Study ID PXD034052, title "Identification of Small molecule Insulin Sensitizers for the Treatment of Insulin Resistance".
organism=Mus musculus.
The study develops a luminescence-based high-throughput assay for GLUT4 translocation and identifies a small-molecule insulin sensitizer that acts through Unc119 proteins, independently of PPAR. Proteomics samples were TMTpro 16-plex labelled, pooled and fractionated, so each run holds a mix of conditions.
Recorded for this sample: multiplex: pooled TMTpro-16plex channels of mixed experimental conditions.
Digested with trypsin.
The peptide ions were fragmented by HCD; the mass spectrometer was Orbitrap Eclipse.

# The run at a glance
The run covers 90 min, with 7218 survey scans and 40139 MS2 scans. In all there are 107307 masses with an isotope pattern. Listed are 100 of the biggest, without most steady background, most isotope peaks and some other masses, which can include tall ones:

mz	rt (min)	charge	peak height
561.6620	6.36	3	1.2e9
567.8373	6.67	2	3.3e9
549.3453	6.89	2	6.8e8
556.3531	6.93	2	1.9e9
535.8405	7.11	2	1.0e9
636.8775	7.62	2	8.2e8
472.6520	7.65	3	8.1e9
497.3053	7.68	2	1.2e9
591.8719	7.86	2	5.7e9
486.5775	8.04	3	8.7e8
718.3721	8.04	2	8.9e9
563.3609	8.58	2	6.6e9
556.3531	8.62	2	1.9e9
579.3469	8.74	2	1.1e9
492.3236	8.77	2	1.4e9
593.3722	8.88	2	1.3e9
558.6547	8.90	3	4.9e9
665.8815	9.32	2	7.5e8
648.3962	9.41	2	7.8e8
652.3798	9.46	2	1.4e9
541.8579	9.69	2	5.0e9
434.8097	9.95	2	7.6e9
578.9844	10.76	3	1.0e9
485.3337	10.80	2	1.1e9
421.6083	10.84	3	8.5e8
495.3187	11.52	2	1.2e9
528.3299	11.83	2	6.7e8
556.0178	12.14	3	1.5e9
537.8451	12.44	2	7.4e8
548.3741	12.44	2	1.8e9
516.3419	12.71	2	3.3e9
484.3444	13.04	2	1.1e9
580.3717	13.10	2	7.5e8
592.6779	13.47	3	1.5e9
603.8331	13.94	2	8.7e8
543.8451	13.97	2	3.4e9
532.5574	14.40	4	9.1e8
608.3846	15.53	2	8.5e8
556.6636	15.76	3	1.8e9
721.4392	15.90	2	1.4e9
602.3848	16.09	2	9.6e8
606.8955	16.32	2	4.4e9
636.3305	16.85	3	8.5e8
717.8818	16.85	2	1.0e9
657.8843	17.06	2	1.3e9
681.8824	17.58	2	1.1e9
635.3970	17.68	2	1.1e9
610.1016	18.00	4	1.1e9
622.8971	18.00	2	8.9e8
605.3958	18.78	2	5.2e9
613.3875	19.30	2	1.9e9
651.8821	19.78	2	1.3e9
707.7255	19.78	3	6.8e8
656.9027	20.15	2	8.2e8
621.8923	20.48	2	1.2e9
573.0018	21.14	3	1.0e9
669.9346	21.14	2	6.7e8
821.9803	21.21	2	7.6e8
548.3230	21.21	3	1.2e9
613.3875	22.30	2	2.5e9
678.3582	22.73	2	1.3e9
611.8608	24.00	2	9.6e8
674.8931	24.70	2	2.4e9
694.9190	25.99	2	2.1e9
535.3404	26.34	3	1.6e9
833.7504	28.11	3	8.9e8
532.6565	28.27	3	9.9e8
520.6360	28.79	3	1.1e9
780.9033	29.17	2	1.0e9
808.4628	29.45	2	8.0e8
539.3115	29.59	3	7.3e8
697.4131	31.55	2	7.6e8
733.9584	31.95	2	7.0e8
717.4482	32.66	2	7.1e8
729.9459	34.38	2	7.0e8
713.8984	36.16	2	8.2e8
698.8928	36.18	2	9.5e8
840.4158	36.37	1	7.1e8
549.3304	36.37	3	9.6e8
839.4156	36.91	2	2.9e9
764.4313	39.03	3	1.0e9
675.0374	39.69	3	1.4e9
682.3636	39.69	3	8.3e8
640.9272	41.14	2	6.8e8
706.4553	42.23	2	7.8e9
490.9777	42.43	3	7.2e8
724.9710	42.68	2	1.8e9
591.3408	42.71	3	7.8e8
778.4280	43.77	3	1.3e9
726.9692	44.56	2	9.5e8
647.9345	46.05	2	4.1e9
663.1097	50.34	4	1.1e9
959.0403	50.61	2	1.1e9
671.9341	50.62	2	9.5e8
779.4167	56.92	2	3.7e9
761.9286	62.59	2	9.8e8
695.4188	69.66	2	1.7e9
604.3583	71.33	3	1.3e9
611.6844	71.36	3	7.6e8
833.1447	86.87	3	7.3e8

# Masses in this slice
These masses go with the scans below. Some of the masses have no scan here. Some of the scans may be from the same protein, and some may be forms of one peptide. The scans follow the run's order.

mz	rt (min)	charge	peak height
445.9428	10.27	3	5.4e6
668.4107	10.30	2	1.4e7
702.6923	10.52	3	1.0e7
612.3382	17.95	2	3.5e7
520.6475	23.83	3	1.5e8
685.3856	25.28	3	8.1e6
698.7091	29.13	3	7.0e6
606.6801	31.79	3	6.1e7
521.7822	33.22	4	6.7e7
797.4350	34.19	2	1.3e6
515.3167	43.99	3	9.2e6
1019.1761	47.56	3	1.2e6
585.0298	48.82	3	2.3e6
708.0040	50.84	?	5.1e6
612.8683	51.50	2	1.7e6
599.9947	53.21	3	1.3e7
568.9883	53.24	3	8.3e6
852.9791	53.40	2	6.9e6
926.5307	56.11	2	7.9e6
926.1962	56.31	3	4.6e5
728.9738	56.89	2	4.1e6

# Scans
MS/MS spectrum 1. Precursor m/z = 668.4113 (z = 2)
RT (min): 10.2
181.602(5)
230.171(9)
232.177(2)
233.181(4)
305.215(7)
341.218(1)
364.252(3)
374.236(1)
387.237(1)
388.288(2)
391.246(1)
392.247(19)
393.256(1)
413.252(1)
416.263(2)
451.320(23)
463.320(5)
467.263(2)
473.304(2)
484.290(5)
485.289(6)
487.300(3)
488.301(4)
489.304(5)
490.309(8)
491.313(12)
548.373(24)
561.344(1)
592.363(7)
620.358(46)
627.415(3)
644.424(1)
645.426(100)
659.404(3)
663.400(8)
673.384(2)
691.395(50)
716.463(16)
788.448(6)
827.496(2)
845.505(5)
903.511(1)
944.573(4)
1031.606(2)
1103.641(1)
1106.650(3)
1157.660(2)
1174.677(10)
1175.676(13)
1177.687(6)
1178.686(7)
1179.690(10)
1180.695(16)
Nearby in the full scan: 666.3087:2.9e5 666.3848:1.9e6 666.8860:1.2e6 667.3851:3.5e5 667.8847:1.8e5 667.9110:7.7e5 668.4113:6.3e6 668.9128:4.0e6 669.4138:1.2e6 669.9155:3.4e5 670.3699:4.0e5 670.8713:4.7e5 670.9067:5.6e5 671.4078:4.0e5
Sequence: [+304.2071]-SVEAPPK[+304.2071] [firm]
Source protein: IST1 homolog (Ist1, Q9CX00)
Peaks accounted for: 305.215 [tag ion] | 364.252 [a(1)] | 392.247 [b(1)] | 451.320 [y(1)] | 463.320 [a(2)] | 473.304 [b(2)-18] | 491.313 [b(2)] | 548.373 [y(2)] | 592.363 [a(3)] | 620.358 [b(3)] | 627.415 [y(3)-18] | 645.426 [y(3)] | 659.404 [precursor-18^2+] | 663.400 [a(4)] | 673.384 [b(4)-18] | 691.395 [b(4)] | 716.463 [y(4)] | 788.448 [b(5)] | 827.496 [y(5)-18] | 845.505 [y(5)] | 944.573 [y(6)]

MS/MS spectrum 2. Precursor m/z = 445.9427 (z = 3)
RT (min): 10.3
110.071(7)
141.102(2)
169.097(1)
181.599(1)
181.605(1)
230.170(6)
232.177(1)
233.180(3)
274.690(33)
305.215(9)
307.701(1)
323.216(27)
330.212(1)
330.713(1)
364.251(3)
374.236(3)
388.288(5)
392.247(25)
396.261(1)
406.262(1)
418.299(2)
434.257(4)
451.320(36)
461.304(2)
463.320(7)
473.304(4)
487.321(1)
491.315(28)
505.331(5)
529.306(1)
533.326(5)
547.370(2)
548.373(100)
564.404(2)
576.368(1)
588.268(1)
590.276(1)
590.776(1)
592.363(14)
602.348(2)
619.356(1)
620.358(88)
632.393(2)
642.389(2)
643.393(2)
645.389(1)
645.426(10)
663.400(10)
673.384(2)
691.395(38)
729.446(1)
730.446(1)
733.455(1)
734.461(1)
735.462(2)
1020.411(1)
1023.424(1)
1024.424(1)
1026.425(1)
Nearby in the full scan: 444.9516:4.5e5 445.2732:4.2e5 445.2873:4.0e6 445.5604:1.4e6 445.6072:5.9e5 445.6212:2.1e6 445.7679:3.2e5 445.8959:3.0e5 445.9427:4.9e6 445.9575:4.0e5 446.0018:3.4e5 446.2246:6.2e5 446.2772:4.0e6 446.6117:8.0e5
The same neutral mass as scan 1, at another charge and at about the same time. Shared peaks include that scan's b(1), b(2), b(3), b(4), y(1), y(2) and y(3).
Sequence: [+304.2071]-SVEAPPK[+304.2071] [firm]
Source protein: IST1 homolog (Ist1, Q9CX00)
Peaks accounted for: 141.102 [int AP-28] | 169.097 [int AP] | 274.690 [y(2)^2+] | 305.215 [tag ion] | 323.216 [y(3)^2+] | 364.251 [a(1)] | 392.247 [b(1)] | 451.320 [y(1)] | 463.320 [a(2)] | 473.304 [b(2)-18] | 491.315 [b(2)] | 548.373 [y(2)] | 592.363 [a(3)] | 602.348 [b(3)-18] | 620.358 [b(3)] | 645.426 [y(3)] | 663.400 [a(4)] | 673.384 [b(4)-18] | 691.395 [b(4)]

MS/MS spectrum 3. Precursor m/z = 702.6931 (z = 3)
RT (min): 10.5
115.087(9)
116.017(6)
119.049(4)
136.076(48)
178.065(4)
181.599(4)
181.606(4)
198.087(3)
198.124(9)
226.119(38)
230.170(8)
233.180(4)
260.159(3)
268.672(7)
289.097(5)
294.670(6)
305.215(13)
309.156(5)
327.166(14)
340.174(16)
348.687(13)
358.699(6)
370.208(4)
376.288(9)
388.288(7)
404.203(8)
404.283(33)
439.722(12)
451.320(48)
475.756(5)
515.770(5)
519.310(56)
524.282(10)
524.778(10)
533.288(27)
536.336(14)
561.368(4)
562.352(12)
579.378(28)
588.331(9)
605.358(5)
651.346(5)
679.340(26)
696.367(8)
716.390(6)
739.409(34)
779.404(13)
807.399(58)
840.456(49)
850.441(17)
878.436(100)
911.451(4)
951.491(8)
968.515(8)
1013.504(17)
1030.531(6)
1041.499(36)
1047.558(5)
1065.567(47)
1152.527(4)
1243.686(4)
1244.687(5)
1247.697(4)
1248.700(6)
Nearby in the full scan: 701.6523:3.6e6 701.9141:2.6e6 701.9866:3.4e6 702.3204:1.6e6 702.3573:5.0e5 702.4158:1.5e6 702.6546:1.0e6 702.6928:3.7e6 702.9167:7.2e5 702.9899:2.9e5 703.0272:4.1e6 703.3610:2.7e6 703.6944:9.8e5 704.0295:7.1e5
Sequence: [+304.2071]-VDC[+57.0215]QAYPQTC[+57.0215]QK[+304.2071] [firm]
Source protein: DnaJ homolog subfamily C member 10 (Dnajc10, Q9DC23)
Peaks accounted for: 136.076 [Y immonium] | 198.124 [int PQ-28] | 226.119 [int PQ] | 289.097 [int C[+57.0215]Q] | 305.215 [tag ion] | 309.156 [int PQT-18] | 327.166 [int PQT] | 370.208 [y(3)^2+] | 376.288 [a(1)] | 404.283 [b(1)] | 451.320 [y(1)] | 475.756 [y(5)-18^2+] | 519.310 [b(2)] | 524.282 [y(6)-18^2+] | 524.778 [y(6)-17^2+] | 533.288 [y(6)^2+] | 561.368 [y(2)-18] | 562.352 [y(2)-17] | 579.378 [y(2)] | 651.346 [a(3)] | 679.340 [b(3)] | 739.409 [y(3)] | 779.404 [a(4)] | 807.399 [b(4)] | 840.456 [y(4)] | 850.441 [a(5)] | 878.436 [b(5)] | 951.491 [y(5)-17] | 968.515 [y(5)] | 1013.504 [a(6)] | 1041.499 [b(6)] | 1047.558 [y(6)-18] | 1065.567 [y(6)]

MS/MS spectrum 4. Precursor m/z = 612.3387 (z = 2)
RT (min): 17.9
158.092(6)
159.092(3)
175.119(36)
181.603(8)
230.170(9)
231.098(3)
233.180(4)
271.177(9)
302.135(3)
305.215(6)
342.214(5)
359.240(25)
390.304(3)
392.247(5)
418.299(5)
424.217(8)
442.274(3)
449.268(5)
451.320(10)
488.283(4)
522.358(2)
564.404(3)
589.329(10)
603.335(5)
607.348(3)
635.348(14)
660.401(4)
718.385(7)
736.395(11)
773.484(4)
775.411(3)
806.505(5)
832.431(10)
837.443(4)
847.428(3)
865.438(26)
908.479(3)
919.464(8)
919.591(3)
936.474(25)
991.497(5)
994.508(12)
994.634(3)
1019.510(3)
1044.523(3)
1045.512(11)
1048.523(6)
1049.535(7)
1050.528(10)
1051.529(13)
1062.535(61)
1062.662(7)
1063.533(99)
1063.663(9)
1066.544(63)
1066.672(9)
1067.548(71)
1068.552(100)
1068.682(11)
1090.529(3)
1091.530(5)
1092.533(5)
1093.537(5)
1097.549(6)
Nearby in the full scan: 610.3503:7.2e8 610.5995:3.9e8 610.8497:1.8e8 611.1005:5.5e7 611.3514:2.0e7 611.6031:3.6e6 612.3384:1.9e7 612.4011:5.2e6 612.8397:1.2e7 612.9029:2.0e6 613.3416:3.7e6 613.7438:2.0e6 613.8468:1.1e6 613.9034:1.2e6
Sequence: [+304.2071]-SGWTEALR [firm]
Source protein: Threonylcarbamoyl-AMP synthase (Yrdc, Q3U5F4)
Peaks accounted for: 158.092 [y(1)-17] | 159.092 [W immonium] | 175.119 [y(1)] | 271.177 [y(2)-17] | 302.135 [int TEA] | 305.215 [tag ion] | 342.214 [y(3)-17] | 359.240 [y(3)] | 392.247 [b(1)] | 449.268 [b(2)] | 488.283 [y(4)] | 589.329 [y(5)] | 603.335 [precursor-18^2+] | 607.348 [a(3)] | 635.348 [b(3)] | 718.385 [b(4)-18] | 736.395 [b(4)] | 775.411 [y(6)] | 832.431 [y(7)] | 837.443 [a(5)] | 847.428 [b(5)-18] | 865.438 [b(5)] | 908.479 [a(6)] | 936.474 [b(6)]

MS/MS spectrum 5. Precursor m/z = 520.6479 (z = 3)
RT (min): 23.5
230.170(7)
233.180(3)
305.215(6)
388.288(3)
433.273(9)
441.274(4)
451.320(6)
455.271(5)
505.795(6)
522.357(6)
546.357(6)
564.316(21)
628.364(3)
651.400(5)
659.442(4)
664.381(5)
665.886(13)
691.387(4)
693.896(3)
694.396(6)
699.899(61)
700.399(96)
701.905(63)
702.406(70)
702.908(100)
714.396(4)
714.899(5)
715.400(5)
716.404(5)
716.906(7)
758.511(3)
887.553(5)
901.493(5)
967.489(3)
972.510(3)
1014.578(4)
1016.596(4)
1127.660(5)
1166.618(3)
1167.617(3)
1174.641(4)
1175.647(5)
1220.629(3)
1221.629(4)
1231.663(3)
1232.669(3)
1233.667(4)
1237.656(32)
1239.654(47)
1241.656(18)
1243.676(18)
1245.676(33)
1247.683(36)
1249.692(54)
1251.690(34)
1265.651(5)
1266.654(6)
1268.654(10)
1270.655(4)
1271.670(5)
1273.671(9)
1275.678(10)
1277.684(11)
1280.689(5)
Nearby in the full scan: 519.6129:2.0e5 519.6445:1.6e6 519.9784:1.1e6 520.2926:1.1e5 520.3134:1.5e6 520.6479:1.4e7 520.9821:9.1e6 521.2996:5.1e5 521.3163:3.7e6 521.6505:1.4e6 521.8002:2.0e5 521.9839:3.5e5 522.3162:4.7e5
Sequence: [+304.2071]-QIIVEEAK[+304.2071] + a sodium ion in place of a proton (+21.982 Da) (site open) [tentative]
Source protein: Cofilin-2 (Cfl2, P45591), if the peptide is right
Peaks accounted for: 305.215 [tag ion] | 433.273 [b(1)] | 451.320 [y(1)] | 522.357 [y(2)] | 546.357 [b(2)] | 659.442 [b(3)] | 758.511 [b(4)] | 887.553 [b(5)] | 901.493 [y(5)] | 1014.578 [y(6)] | 1127.660 [y(7)]

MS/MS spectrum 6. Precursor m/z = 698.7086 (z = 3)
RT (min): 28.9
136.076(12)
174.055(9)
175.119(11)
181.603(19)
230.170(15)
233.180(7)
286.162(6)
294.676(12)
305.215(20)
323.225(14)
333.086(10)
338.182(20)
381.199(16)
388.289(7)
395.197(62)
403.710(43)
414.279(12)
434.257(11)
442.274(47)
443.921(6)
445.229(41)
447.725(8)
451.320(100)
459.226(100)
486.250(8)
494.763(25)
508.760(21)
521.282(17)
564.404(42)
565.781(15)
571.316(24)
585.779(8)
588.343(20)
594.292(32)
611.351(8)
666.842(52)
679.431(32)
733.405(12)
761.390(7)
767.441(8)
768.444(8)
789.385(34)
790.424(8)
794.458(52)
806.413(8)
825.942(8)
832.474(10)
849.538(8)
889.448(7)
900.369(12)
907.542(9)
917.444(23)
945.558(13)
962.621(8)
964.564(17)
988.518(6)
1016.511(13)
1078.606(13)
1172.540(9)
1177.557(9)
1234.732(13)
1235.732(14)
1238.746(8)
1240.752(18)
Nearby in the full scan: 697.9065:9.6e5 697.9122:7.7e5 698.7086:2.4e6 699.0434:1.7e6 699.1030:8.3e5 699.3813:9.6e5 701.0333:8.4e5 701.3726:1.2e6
Sequence: [+304.2071]-HEW[+31.9898]QVNGLDDIK[+304.2071] [good]
Source protein: Cofilin-2 (Cfl2, P45591)
Peaks accounted for: 286.162 [b(2)^2+] | 305.215 [tag ion] | 395.197 [b(3)^2+] | 414.279 [a(1)] | 442.274 [b(1)] | 451.320 [y(1)] | 459.226 [b(4)^2+] | 508.760 [b(5)^2+] | 564.404 [y(2)] | 565.781 [b(6)^2+] | 571.316 [b(2)] | 585.779 [b(7)-17^2+] | 594.292 [b(7)^2+] | 679.431 [y(3)] | 761.390 [a(3)] | 789.385 [b(3)] | 794.458 [y(4)] | 889.448 [a(4)] | 907.542 [y(5)] | 917.444 [b(4)] | 964.564 [y(6)] | 988.518 [a(5)] | 1016.511 [b(5)] | 1078.606 [y(7)]

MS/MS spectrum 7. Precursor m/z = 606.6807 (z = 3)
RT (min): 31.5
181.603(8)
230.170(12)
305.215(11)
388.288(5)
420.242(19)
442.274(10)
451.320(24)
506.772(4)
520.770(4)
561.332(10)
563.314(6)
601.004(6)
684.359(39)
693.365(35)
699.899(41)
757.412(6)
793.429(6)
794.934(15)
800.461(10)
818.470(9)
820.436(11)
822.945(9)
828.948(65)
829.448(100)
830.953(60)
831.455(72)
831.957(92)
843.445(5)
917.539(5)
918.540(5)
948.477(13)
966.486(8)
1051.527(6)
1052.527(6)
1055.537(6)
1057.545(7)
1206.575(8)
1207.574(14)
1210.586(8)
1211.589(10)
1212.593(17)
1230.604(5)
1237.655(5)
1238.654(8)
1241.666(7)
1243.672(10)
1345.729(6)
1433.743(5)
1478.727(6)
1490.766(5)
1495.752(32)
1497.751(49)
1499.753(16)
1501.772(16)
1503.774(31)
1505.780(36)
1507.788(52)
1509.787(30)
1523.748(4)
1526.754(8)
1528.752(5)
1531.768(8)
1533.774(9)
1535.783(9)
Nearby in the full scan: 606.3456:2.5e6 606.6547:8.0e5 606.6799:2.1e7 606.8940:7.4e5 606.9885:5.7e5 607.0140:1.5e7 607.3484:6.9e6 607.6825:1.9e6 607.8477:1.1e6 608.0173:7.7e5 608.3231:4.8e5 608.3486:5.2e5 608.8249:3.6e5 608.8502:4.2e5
Sequence: no peptide assigned

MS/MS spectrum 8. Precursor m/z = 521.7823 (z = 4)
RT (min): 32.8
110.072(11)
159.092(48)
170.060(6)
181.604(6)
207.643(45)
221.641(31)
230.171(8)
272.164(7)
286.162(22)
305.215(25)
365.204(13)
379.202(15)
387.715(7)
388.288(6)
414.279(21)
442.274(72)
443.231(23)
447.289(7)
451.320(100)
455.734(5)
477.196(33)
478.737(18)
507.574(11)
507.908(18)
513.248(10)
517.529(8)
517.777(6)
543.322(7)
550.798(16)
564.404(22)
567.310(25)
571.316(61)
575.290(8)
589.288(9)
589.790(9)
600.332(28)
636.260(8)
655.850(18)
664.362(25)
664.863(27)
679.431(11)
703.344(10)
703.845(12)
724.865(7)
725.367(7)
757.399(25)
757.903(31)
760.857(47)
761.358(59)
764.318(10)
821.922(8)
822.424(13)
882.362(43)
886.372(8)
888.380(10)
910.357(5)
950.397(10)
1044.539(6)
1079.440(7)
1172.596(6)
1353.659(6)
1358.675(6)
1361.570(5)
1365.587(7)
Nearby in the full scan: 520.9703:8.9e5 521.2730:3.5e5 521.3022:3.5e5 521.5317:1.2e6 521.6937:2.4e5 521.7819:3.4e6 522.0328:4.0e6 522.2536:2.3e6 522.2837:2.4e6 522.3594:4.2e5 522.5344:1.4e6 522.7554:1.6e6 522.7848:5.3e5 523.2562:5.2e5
Against scan 6, this peptide measures about 10.00 Da lighter. Shared peaks include that scan's b(1), b(2), b(2)^2+, y(1), y(2) and y(3).
Sequence: [+304.2071]-HEWQVNGLDDIK[+304.2071] + a sodium ion in place of a proton (+21.982 Da) (site open) [good]
Source protein: Cofilin-2 (Cfl2, P45591)
Peaks accounted for: 110.072 [H immonium] | 159.092 [W immonium] | 221.641 [b(1)^2+] | 286.162 [b(2)^2+] | 305.215 [tag ion] | 379.202 [b(3)^2+] | 414.279 [a(1)] | 442.274 [b(1)] | 443.231 [b(4)^2+] | 451.320 [y(1)] | 517.529 [precursor-17^4+] | 517.777 [precursor-17^4+ iso1] | 543.322 [a(2)] | 550.798 [y(7)^2+] | 564.404 [y(2)] | 571.316 [b(2)] | 600.332 [y(8)^2+] | 655.850 [y(9)-17^2+] | 664.362 [y(9)^2+] | 664.863 [y(9)^2+ iso1] | 679.431 [y(3)] | 703.344 [b(9)^2+] | 703.845 [b(9)^2+ iso1] | 757.399 [b(3)] | 760.857 [b(10)^2+] | 761.358 [b(10)^2+ iso1] | 821.922 [y(11)^2+] | 822.424 [y(11)^2+ iso1]

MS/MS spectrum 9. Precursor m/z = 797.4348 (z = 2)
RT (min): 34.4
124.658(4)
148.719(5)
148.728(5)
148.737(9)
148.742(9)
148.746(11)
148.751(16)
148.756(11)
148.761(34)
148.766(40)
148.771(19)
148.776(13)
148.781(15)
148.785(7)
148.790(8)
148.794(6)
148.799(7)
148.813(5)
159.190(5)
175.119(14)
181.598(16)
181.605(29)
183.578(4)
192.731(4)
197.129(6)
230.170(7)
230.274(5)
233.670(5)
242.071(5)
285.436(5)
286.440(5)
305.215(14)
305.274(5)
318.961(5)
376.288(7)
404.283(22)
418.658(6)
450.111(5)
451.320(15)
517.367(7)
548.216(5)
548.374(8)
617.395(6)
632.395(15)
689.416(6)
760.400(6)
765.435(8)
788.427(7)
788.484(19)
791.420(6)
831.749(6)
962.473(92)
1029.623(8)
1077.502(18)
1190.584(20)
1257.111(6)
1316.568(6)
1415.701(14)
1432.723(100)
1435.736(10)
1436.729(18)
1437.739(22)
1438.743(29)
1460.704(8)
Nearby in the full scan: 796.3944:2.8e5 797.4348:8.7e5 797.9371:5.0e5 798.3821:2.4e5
Sequence: [+304.2071]-VLDGVIQC[+57.0215]TER [firm]
Source protein: Spermidine synthase (Srm, Q64674)
Peaks accounted for: 175.119 [y(1)] | 305.215 [tag ion] | 376.288 [a(1)] | 404.283 [b(1)] | 517.367 [b(2)] | 548.216 [y(4)-17] | 632.395 [b(3)] | 689.416 [b(4)] | 788.427 [precursor-18^2+] | 788.484 [b(5)] | 962.473 [y(8)] | 1029.623 [b(7)] | 1077.502 [y(9)] | 1190.584 [y(10)]

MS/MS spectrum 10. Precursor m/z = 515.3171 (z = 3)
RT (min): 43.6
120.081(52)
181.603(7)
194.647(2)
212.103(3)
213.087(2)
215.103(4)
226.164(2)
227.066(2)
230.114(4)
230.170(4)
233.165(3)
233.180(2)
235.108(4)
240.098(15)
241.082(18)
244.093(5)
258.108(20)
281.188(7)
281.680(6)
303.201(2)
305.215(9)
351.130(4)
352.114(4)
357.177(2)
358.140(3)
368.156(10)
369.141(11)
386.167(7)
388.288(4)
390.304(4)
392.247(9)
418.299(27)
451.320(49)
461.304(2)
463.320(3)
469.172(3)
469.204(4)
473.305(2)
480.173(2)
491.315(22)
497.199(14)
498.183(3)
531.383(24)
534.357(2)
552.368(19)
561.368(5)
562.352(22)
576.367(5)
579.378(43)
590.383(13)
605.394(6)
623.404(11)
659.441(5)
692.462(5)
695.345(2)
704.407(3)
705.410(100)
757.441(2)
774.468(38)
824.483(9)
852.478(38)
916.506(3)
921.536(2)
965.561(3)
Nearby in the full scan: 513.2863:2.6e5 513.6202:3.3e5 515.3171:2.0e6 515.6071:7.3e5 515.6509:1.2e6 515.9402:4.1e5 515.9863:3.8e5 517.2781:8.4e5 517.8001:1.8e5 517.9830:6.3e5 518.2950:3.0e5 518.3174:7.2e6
Sequence: [+304.2071]-SVVDFIQK[+304.2071] [firm]
Source protein: Carboxypeptidase A4 (Cpa4, Q6P8K8)
Peaks accounted for: 120.081 [F immonium] | 215.103 [int VD] | 226.164 [y(1)^2+] | 281.680 [y(2)-17^2+] | 305.215 [tag ion] | 392.247 [b(1)] | 451.320 [y(1)] | 463.320 [a(2)] | 473.305 [b(2)-18] | 491.315 [b(2)] | 561.368 [y(2)-18] | 562.352 [y(2)-17] | 579.378 [y(2)] | 590.383 [b(3)] | 692.462 [y(3)] | 705.410 [b(4)] | 824.483 [a(5)] | 852.478 [b(5)] | 965.561 [b(6)]

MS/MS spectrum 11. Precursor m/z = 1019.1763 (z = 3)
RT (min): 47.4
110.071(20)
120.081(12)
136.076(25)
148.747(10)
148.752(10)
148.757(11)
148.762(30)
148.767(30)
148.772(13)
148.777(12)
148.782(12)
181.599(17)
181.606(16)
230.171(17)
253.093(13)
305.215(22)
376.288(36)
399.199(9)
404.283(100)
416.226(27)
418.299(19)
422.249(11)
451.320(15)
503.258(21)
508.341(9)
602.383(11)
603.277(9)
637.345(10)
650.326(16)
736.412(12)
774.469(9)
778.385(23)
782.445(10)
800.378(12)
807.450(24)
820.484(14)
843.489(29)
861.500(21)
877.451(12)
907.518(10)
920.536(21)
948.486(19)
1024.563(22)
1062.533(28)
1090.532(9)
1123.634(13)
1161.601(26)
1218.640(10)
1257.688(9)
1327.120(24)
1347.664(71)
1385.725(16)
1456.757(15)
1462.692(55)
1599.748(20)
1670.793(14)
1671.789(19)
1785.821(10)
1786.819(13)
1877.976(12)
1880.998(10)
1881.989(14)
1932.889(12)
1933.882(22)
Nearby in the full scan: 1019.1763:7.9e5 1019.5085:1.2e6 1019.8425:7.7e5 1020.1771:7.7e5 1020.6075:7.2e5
Sequence: [+304.2071]-VPTTASYVFDAHDGEVNAVQFSPGSR [firm]
Source protein: Autophagy-related protein 16-1 (Atg16l1, Q8C0J2)
Peaks accounted for: 110.071 [H immonium] | 120.081 [F immonium] | 136.076 [Y immonium] | 253.093 [int HD] | 305.215 [tag ion] | 376.288 [a(1)] | 399.199 [y(4)-17] | 404.283 [b(1)] | 416.226 [y(4)] | 503.258 [y(5)] | 602.383 [b(3)] | 650.326 [y(6)] | 774.469 [b(5)] | 778.385 [y(7)] | 800.378 [y(15)^2+] | 843.489 [b(6)-18] | 861.500 [b(6)] | 877.451 [y(8)] | 948.486 [y(9)] | 1024.563 [b(7)] | 1062.533 [y(10)] | 1123.634 [b(8)] | 1161.601 [y(11)] | 1347.664 [y(13)] | 1385.725 [b(10)] | 1456.757 [b(11)] | 1462.692 [y(14)] | 1599.748 [y(15)] | 1670.793 [y(16)] | 1671.789 [y(16) iso1] | 1785.821 [y(17)] | 1786.819 [y(17) iso1] | 1932.889 [y(18)] | 1933.882 [y(18) iso1]

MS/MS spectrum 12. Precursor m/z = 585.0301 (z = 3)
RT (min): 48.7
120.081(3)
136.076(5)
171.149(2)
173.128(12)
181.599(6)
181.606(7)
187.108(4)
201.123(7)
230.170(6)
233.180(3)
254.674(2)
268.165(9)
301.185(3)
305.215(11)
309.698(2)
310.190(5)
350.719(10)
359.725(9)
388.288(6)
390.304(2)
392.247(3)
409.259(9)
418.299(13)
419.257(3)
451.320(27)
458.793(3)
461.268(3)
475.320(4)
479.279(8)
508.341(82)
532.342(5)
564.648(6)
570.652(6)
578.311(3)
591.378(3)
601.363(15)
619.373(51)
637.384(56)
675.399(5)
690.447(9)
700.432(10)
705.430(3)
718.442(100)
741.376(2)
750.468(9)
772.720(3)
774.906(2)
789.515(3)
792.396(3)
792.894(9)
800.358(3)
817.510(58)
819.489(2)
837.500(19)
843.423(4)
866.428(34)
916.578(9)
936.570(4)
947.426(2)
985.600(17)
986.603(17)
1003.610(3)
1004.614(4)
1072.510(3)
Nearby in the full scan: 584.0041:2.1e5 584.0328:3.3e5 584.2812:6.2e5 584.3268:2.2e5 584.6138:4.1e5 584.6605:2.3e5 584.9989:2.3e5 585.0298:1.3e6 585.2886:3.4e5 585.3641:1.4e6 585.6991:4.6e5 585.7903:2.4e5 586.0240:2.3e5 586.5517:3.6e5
Sequence: [+304.2071]-LGGSVVVSLEGK[+304.2071] [firm]
Source protein: Cofilin-2 (Cfl2, P45591)
Peaks accounted for: 173.128 [int SL-28] | 187.108 [int SV] | 201.123 [int SL] | 254.674 [y(2)^2+] | 305.215 [tag ion] | 310.190 [y(3)-18^2+] | 390.304 [a(1)] | 418.299 [b(1)] | 419.257 [y(5)^2+] | 451.320 [y(1)] | 475.320 [b(2)] | 508.341 [y(2)] | 532.342 [b(3)] | 591.378 [a(4)] | 601.363 [b(4)-18] | 619.373 [b(4)] | 637.384 [y(3)] | 690.447 [a(5)] | 700.432 [b(5)-18] | 718.442 [b(5)] | 750.468 [y(4)] | 789.515 [a(6)] | 817.510 [b(6)] | 819.489 [y(5)-18] | 837.500 [y(5)] | 916.578 [b(7)] | 936.570 [y(6)] | 985.600 [b(8)-18] | 986.603 [b(8)-18 iso1] | 1003.610 [b(8)]

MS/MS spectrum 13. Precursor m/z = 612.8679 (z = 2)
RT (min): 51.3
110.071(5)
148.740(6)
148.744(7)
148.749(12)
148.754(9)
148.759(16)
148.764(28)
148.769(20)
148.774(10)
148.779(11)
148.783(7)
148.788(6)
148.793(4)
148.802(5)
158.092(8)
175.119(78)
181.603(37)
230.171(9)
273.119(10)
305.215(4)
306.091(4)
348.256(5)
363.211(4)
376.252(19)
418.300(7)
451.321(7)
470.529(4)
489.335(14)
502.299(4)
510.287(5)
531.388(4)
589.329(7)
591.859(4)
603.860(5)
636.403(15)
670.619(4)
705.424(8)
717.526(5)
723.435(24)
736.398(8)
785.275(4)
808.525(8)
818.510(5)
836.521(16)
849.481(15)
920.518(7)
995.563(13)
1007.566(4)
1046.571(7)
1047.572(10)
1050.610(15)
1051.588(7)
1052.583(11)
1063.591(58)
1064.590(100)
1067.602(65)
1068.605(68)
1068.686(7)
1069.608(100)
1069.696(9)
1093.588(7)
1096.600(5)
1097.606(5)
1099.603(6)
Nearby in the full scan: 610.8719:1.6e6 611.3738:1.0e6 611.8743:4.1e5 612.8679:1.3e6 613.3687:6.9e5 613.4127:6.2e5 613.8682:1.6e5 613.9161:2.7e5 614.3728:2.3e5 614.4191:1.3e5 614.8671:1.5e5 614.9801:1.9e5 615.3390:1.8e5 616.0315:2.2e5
Sequence: [+304.2071]-ALFSLVDR [firm]
Source protein: Atrial natriuretic peptide receptor 3 (Npr3, P70180)
Peaks accounted for: 158.092 [y(1)-17] | 175.119 [y(1)] | 273.119 [y(2)-17] | 305.215 [tag ion] | 348.256 [a(1)] | 376.252 [b(1)] | 489.335 [b(2)] | 502.299 [y(4)] | 589.329 [y(5)] | 603.860 [precursor-18^2+] | 636.403 [b(3)] | 705.424 [b(4)-18] | 723.435 [b(4)] | 736.398 [y(6)] | 808.525 [a(5)] | 818.510 [b(5)-18] | 836.521 [b(5)] | 849.481 [y(7)] | 1050.610 [b(7)]

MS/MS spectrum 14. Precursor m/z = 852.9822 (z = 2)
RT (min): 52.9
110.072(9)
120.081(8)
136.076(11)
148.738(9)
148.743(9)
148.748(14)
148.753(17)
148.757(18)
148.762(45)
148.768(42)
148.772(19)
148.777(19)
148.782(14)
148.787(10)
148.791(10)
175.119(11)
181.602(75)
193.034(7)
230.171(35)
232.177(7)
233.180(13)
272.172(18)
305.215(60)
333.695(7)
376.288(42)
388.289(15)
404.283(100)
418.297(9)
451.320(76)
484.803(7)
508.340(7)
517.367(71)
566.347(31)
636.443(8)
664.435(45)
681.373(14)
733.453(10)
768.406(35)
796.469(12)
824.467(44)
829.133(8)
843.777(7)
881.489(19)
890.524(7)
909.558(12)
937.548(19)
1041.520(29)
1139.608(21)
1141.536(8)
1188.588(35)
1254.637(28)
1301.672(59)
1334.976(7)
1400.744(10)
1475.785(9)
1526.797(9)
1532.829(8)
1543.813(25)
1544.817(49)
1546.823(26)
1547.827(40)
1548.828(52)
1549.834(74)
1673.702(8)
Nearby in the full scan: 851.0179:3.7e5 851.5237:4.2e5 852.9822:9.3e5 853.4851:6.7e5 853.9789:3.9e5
Sequence: [+304.2071]-VLFC[+57.0215]LSDDK[+304.2071] [firm]
Source protein: Cofilin-2 (Cfl2, P45591)
Peaks accounted for: 120.081 [F immonium] | 305.215 [tag ion] | 376.288 [a(1)] | 404.283 [b(1)] | 451.320 [y(1)] | 517.367 [b(2)] | 566.347 [y(2)] | 636.443 [a(3)] | 664.435 [b(3)] | 681.373 [y(3)] | 768.406 [y(4)] | 796.469 [a(4)] | 824.467 [b(4)] | 881.489 [y(5)] | 909.558 [a(5)] | 937.548 [b(5)] | 1041.520 [y(6)] | 1139.608 [b(7)] | 1188.588 [y(7)] | 1254.637 [b(8)] | 1301.672 [y(8)]

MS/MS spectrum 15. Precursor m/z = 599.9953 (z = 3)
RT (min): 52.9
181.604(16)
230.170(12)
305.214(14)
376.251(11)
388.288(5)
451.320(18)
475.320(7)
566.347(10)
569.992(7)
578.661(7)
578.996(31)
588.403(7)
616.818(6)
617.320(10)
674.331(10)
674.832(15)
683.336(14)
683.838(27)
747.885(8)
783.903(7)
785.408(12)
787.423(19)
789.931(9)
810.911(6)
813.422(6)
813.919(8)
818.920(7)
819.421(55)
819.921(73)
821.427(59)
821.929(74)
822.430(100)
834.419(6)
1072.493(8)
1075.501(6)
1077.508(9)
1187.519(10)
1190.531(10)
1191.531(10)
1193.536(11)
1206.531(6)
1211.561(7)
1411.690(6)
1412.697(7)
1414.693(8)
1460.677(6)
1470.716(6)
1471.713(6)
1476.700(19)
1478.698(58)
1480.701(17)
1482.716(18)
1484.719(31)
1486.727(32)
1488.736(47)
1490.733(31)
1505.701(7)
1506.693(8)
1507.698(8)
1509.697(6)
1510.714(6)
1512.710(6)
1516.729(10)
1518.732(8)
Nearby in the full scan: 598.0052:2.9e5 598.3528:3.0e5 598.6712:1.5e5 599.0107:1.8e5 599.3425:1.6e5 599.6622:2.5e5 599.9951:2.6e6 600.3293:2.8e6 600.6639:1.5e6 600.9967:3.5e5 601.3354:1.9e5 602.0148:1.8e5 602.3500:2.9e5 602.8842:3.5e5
Sequence: [+304.2071]-AVLFC[+57.0215]LSDDK[+304.2071] plus a sodium ion in place of a proton (+21.982 Da), site not determined [speculative]
Source protein: Cofilin-2 (Cfl2, P45591), if the peptide is right
Peaks accounted for: 305.214 [tag ion] | 376.251 [b(1)] | 451.320 [y(1)] | 475.320 [b(2)] | 566.347 [y(2)] | 588.403 [b(3)] | 1193.536 [y(7)-17]

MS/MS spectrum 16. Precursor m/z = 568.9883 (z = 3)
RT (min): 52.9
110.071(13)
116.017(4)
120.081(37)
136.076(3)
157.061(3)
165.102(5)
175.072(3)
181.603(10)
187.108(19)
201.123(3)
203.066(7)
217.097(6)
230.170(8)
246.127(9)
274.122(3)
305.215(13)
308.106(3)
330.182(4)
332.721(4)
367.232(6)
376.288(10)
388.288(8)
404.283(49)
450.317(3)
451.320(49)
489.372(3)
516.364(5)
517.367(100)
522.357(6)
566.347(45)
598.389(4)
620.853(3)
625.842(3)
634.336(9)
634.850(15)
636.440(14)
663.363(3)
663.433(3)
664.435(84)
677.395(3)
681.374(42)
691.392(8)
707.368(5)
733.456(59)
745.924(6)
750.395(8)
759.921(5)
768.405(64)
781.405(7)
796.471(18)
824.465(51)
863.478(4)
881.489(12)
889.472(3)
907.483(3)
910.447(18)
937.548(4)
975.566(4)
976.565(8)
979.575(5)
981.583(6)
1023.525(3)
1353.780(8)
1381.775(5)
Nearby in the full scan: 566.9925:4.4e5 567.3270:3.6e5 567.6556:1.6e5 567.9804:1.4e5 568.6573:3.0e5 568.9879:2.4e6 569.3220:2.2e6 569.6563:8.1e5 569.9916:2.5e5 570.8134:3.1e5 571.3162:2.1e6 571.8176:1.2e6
Same neutral mass as scan 14, at another charge and at about the same time. Recurring here: scan 14's b(3), b(4), b(5), y(1), y(2), y(3), y(4) and y(5).
Sequence: [+304.2071]-VLFC[+57.0215]LSDDK[+304.2071] [firm]
Source protein: Cofilin-2 (Cfl2, P45591)
Peaks accounted for: 120.081 [F immonium] | 175.072 [int SD-28] | 201.123 [int LS] | 203.066 [int SD] | 246.127 [int C[+57.0215]L-28] | 274.122 [int C[+57.0215]L] | 305.215 [tag ion] | 308.106 [int FC[+57.0215]] | 376.288 [a(1)] | 404.283 [b(1)] | 451.320 [y(1)] | 489.372 [a(2)] | 517.367 [b(2)] | 566.347 [y(2)] | 636.440 [a(3)] | 663.363 [y(3)-18] | 664.435 [b(3)] | 681.374 [y(3)] | 750.395 [y(4)-18] | 768.405 [y(4)] | 796.471 [a(4)] | 824.465 [b(4)] | 863.478 [y(5)-18] | 881.489 [y(5)] | 937.548 [b(5)]

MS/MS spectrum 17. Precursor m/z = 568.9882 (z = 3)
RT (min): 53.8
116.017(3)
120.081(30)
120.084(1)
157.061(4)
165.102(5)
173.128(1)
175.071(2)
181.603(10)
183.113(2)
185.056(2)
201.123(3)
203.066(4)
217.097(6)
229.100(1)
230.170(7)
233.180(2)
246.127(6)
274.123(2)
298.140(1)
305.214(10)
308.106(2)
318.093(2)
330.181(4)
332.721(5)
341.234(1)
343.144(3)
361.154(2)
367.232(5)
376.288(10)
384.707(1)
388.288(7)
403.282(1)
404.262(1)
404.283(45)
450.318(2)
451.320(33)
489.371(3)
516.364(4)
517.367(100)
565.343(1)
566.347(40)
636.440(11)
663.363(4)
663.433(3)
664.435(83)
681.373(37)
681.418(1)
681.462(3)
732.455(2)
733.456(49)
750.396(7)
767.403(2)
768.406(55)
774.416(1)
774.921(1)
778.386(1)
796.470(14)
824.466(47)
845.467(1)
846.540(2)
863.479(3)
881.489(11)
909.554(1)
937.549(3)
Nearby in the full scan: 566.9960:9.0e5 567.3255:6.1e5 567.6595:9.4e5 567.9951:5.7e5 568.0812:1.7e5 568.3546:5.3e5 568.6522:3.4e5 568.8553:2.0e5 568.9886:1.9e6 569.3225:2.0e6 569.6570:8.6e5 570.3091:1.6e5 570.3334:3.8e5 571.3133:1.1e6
The same precursor as scan 16. Shared peaks include scan 16's b(3), b(4), b(5), y(1), y(2), y(3), y(4) and y(5).
Sequence: [+304.2071]-VLFC[+57.0215]LSDDK[+304.2071] [firm]
Source protein: Cofilin-2 (Cfl2, P45591)
Peaks accounted for: 120.081 [F immonium] | 173.128 [int LS-28] | 175.071 [int SD-28] | 183.113 [int LS-18] | 185.056 [int SD-18] | 201.123 [int LS] | 203.066 [int SD] | 246.127 [int C[+57.0215]L-28] | 274.123 [int C[+57.0215]L] | 305.214 [tag ion] | 308.106 [int FC[+57.0215]] | 318.093 [int SDD] | 343.144 [int C[+57.0215]LS-18] | 361.154 [int C[+57.0215]LS] | 376.288 [a(1)] | 384.707 [y(4)^2+] | 404.283 [b(1)] | 451.320 [y(1)] | 489.371 [a(2)] | 517.367 [b(2)] | 566.347 [y(2)] | 636.440 [a(3)] | 663.363 [y(3)-18] | 664.435 [b(3)] | 681.373 [y(3)] | 750.396 [y(4)-18] | 768.406 [y(4)] | 796.470 [a(4)] | 824.466 [b(4)] | 863.479 [y(5)-18] | 881.489 [y(5)] | 909.554 [a(5)] | 937.549 [b(5)]

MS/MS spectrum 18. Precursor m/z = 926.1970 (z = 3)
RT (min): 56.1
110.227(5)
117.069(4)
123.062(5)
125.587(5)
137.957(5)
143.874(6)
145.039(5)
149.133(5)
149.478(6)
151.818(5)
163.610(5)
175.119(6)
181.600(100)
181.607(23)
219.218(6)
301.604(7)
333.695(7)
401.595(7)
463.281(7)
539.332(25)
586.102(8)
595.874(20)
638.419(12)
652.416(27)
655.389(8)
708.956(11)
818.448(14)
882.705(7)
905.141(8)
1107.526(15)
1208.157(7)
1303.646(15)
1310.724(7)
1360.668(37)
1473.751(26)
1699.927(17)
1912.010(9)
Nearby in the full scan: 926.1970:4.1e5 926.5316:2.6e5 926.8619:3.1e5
Sequence: [+304.2071]-GAK[+304.2071]PDLILGPVC[+57.0215]EYAAAPVAR [firm]
Source protein: Atrial natriuretic peptide receptor 3 (Npr3, P70180)
Peaks accounted for: 175.119 [y(1)] | 539.332 [b(5)^2+] | 595.874 [b(6)^2+] | 652.416 [b(7)^2+] | 655.389 [y(7)] | 708.956 [b(8)^2+] | 818.448 [y(8)] | 1107.526 [y(10)] | 1303.646 [y(12)] | 1360.668 [y(13)] | 1473.751 [y(14)] | 1699.927 [y(16)] | 1912.010 [y(18)]

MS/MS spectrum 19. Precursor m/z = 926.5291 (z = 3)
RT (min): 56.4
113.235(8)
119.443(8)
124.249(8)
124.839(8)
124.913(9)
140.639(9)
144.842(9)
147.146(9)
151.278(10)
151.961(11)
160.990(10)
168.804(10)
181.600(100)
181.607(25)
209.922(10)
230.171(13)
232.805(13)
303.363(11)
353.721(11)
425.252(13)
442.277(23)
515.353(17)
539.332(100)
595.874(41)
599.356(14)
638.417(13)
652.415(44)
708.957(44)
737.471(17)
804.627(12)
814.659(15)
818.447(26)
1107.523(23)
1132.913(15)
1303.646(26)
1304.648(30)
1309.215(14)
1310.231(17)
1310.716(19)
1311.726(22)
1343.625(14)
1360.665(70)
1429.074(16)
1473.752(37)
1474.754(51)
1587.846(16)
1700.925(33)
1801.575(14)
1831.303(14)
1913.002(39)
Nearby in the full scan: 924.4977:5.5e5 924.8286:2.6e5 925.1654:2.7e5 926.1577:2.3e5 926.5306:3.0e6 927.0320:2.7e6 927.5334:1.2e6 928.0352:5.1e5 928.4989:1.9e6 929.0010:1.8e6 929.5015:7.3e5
Sequence: [+304.2071]-GAK[+304.2071]PDLILGPVC[+57.0215]EYAAAPVAR at M+1 [good]
Source protein: Atrial natriuretic peptide receptor 3 (Npr3, P70180)
Peaks accounted for: 425.252 [y(4)-17] | 442.277 [y(4)] | 539.332 [b(5)^2+] | 595.874 [b(6)^2+] | 652.415 [b(7)^2+] | 708.957 [b(8)^2+] | 737.471 [b(9)^2+] | 818.447 [y(8)] | 1107.523 [y(10)] | 1303.646 [y(12)] | 1304.648 [y(12) iso1] | 1360.665 [y(13)] | 1473.752 [y(14)] | 1474.754 [y(14) iso1]

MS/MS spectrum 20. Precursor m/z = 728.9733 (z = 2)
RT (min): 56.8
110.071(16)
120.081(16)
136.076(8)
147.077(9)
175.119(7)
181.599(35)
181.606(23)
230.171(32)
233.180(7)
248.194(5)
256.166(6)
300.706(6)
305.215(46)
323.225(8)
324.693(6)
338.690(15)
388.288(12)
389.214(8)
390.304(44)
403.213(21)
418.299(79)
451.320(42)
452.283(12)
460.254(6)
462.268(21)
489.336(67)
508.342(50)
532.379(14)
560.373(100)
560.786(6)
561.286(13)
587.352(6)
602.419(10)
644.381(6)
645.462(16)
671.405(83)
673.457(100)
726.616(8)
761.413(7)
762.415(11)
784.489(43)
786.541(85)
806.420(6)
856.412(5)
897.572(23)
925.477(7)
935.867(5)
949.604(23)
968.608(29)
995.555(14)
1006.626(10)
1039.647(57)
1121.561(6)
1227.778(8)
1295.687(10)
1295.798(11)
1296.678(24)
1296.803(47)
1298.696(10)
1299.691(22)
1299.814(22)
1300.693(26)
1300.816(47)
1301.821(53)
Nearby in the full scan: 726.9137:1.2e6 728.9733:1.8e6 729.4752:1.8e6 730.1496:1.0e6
Sequence: [+304.2071]-IAALIYGK[+304.2071] [firm]
Source protein: DnaJ homolog subfamily C member 10 (Dnajc10, Q9DC23)
Peaks accounted for: 136.076 [Y immonium] | 256.166 [int AAL] | 305.215 [tag ion] | 390.304 [a(1)] | 418.299 [b(1)] | 451.320 [y(1)] | 489.336 [b(2)] | 508.342 [y(2)] | 532.379 [a(3)] | 560.373 [b(3)] | 645.462 [a(4)] | 671.405 [y(3)] | 673.457 [b(4)] | 784.489 [y(4)] | 786.541 [b(5)] | 897.572 [y(5)] | 949.604 [b(6)] | 968.608 [y(6)] | 1006.626 [b(7)] | 1039.647 [y(7)]

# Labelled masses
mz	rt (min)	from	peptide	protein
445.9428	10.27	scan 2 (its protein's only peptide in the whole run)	[+304.2071]-SVEAPPK[+304.2071]	Ist1 (rests on one peptide)
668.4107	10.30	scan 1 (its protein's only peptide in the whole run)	[+304.2071]-SVEAPPK[+304.2071]	Ist1 (rests on one peptide)
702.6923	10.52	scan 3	[+304.2071]-VDC[+57.0215]QAYPQTC[+57.0215]QK[+304.2071]	Dnajc10
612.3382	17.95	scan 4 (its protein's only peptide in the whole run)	[+304.2071]-SGWTEALR	Yrdc (rests on one peptide)
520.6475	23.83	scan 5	[+304.2071]-QIIVEEAK[+304.2071] with a sodium ion in place of a proton (+21.982 Da) (unlocalised) (only a guess)	Cfl2, if the peptide is right
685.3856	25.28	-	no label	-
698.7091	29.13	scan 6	[+304.2071]-HEW[+31.9898]QVNGLDDIK[+304.2071]	Cfl2
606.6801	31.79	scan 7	no label	-
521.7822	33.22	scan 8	[+304.2071]-HEWQVNGLDDIK[+304.2071] with a sodium ion in place of a proton (+21.982 Da); the site is not settled	Cfl2
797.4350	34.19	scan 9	[+304.2071]-VLDGVIQC[+57.0215]TER	Srm
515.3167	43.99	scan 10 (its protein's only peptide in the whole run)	[+304.2071]-SVVDFIQK[+304.2071]	Cpa4 (rests on one peptide)
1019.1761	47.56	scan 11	[+304.2071]-VPTTASYVFDAHDGEVNAVQFSPGSR	Atg16l1
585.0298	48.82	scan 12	[+304.2071]-LGGSVVVSLEGK[+304.2071]	Cfl2
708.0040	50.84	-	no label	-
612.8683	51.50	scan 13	[+304.2071]-ALFSLVDR	Npr3
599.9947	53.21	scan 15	[+304.2071]-AVLFC[+57.0215]LSDDK[+304.2071] and a sodium ion in place of a proton (+21.982 Da), position not fixed by the fragments (only a guess)	Cfl2, if the peptide is right
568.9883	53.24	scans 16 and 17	[+304.2071]-VLFC[+57.0215]LSDDK[+304.2071]	Cfl2
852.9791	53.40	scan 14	[+304.2071]-VLFC[+57.0215]LSDDK[+304.2071]	Cfl2
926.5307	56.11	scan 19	[+304.2071]-GAK[+304.2071]PDLILGPVC[+57.0215]EYAAAPVAR at M+1	Npr3
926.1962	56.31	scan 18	[+304.2071]-GAK[+304.2071]PDLILGPVC[+57.0215]EYAAAPVAR	Npr3
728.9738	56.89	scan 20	[+304.2071]-IAALIYGK[+304.2071]	Dnajc10

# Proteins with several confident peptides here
- Scans 3 and 20: 2 peptides of DnaJ homolog subfamily C member 10 (Dnajc10, Q9DC23). These scans cover residues 726-737 and 771-778 of its 793 residues.
- Scans 6, 8, 12, 14, 16 and 17: 3 peptides of Cofilin-2 (Cfl2, P45591). These scans cover residues 36-44, 133-144 and 153-164 of its 166 residues. Scans 5 and 15 may belong here too.
- Scans 13, 18 and 19: 2 peptides of Atrial natriuretic peptide receptor 3 (Npr3, P70180). These scans cover residues 107-114 and 120-140 of its 536 residues.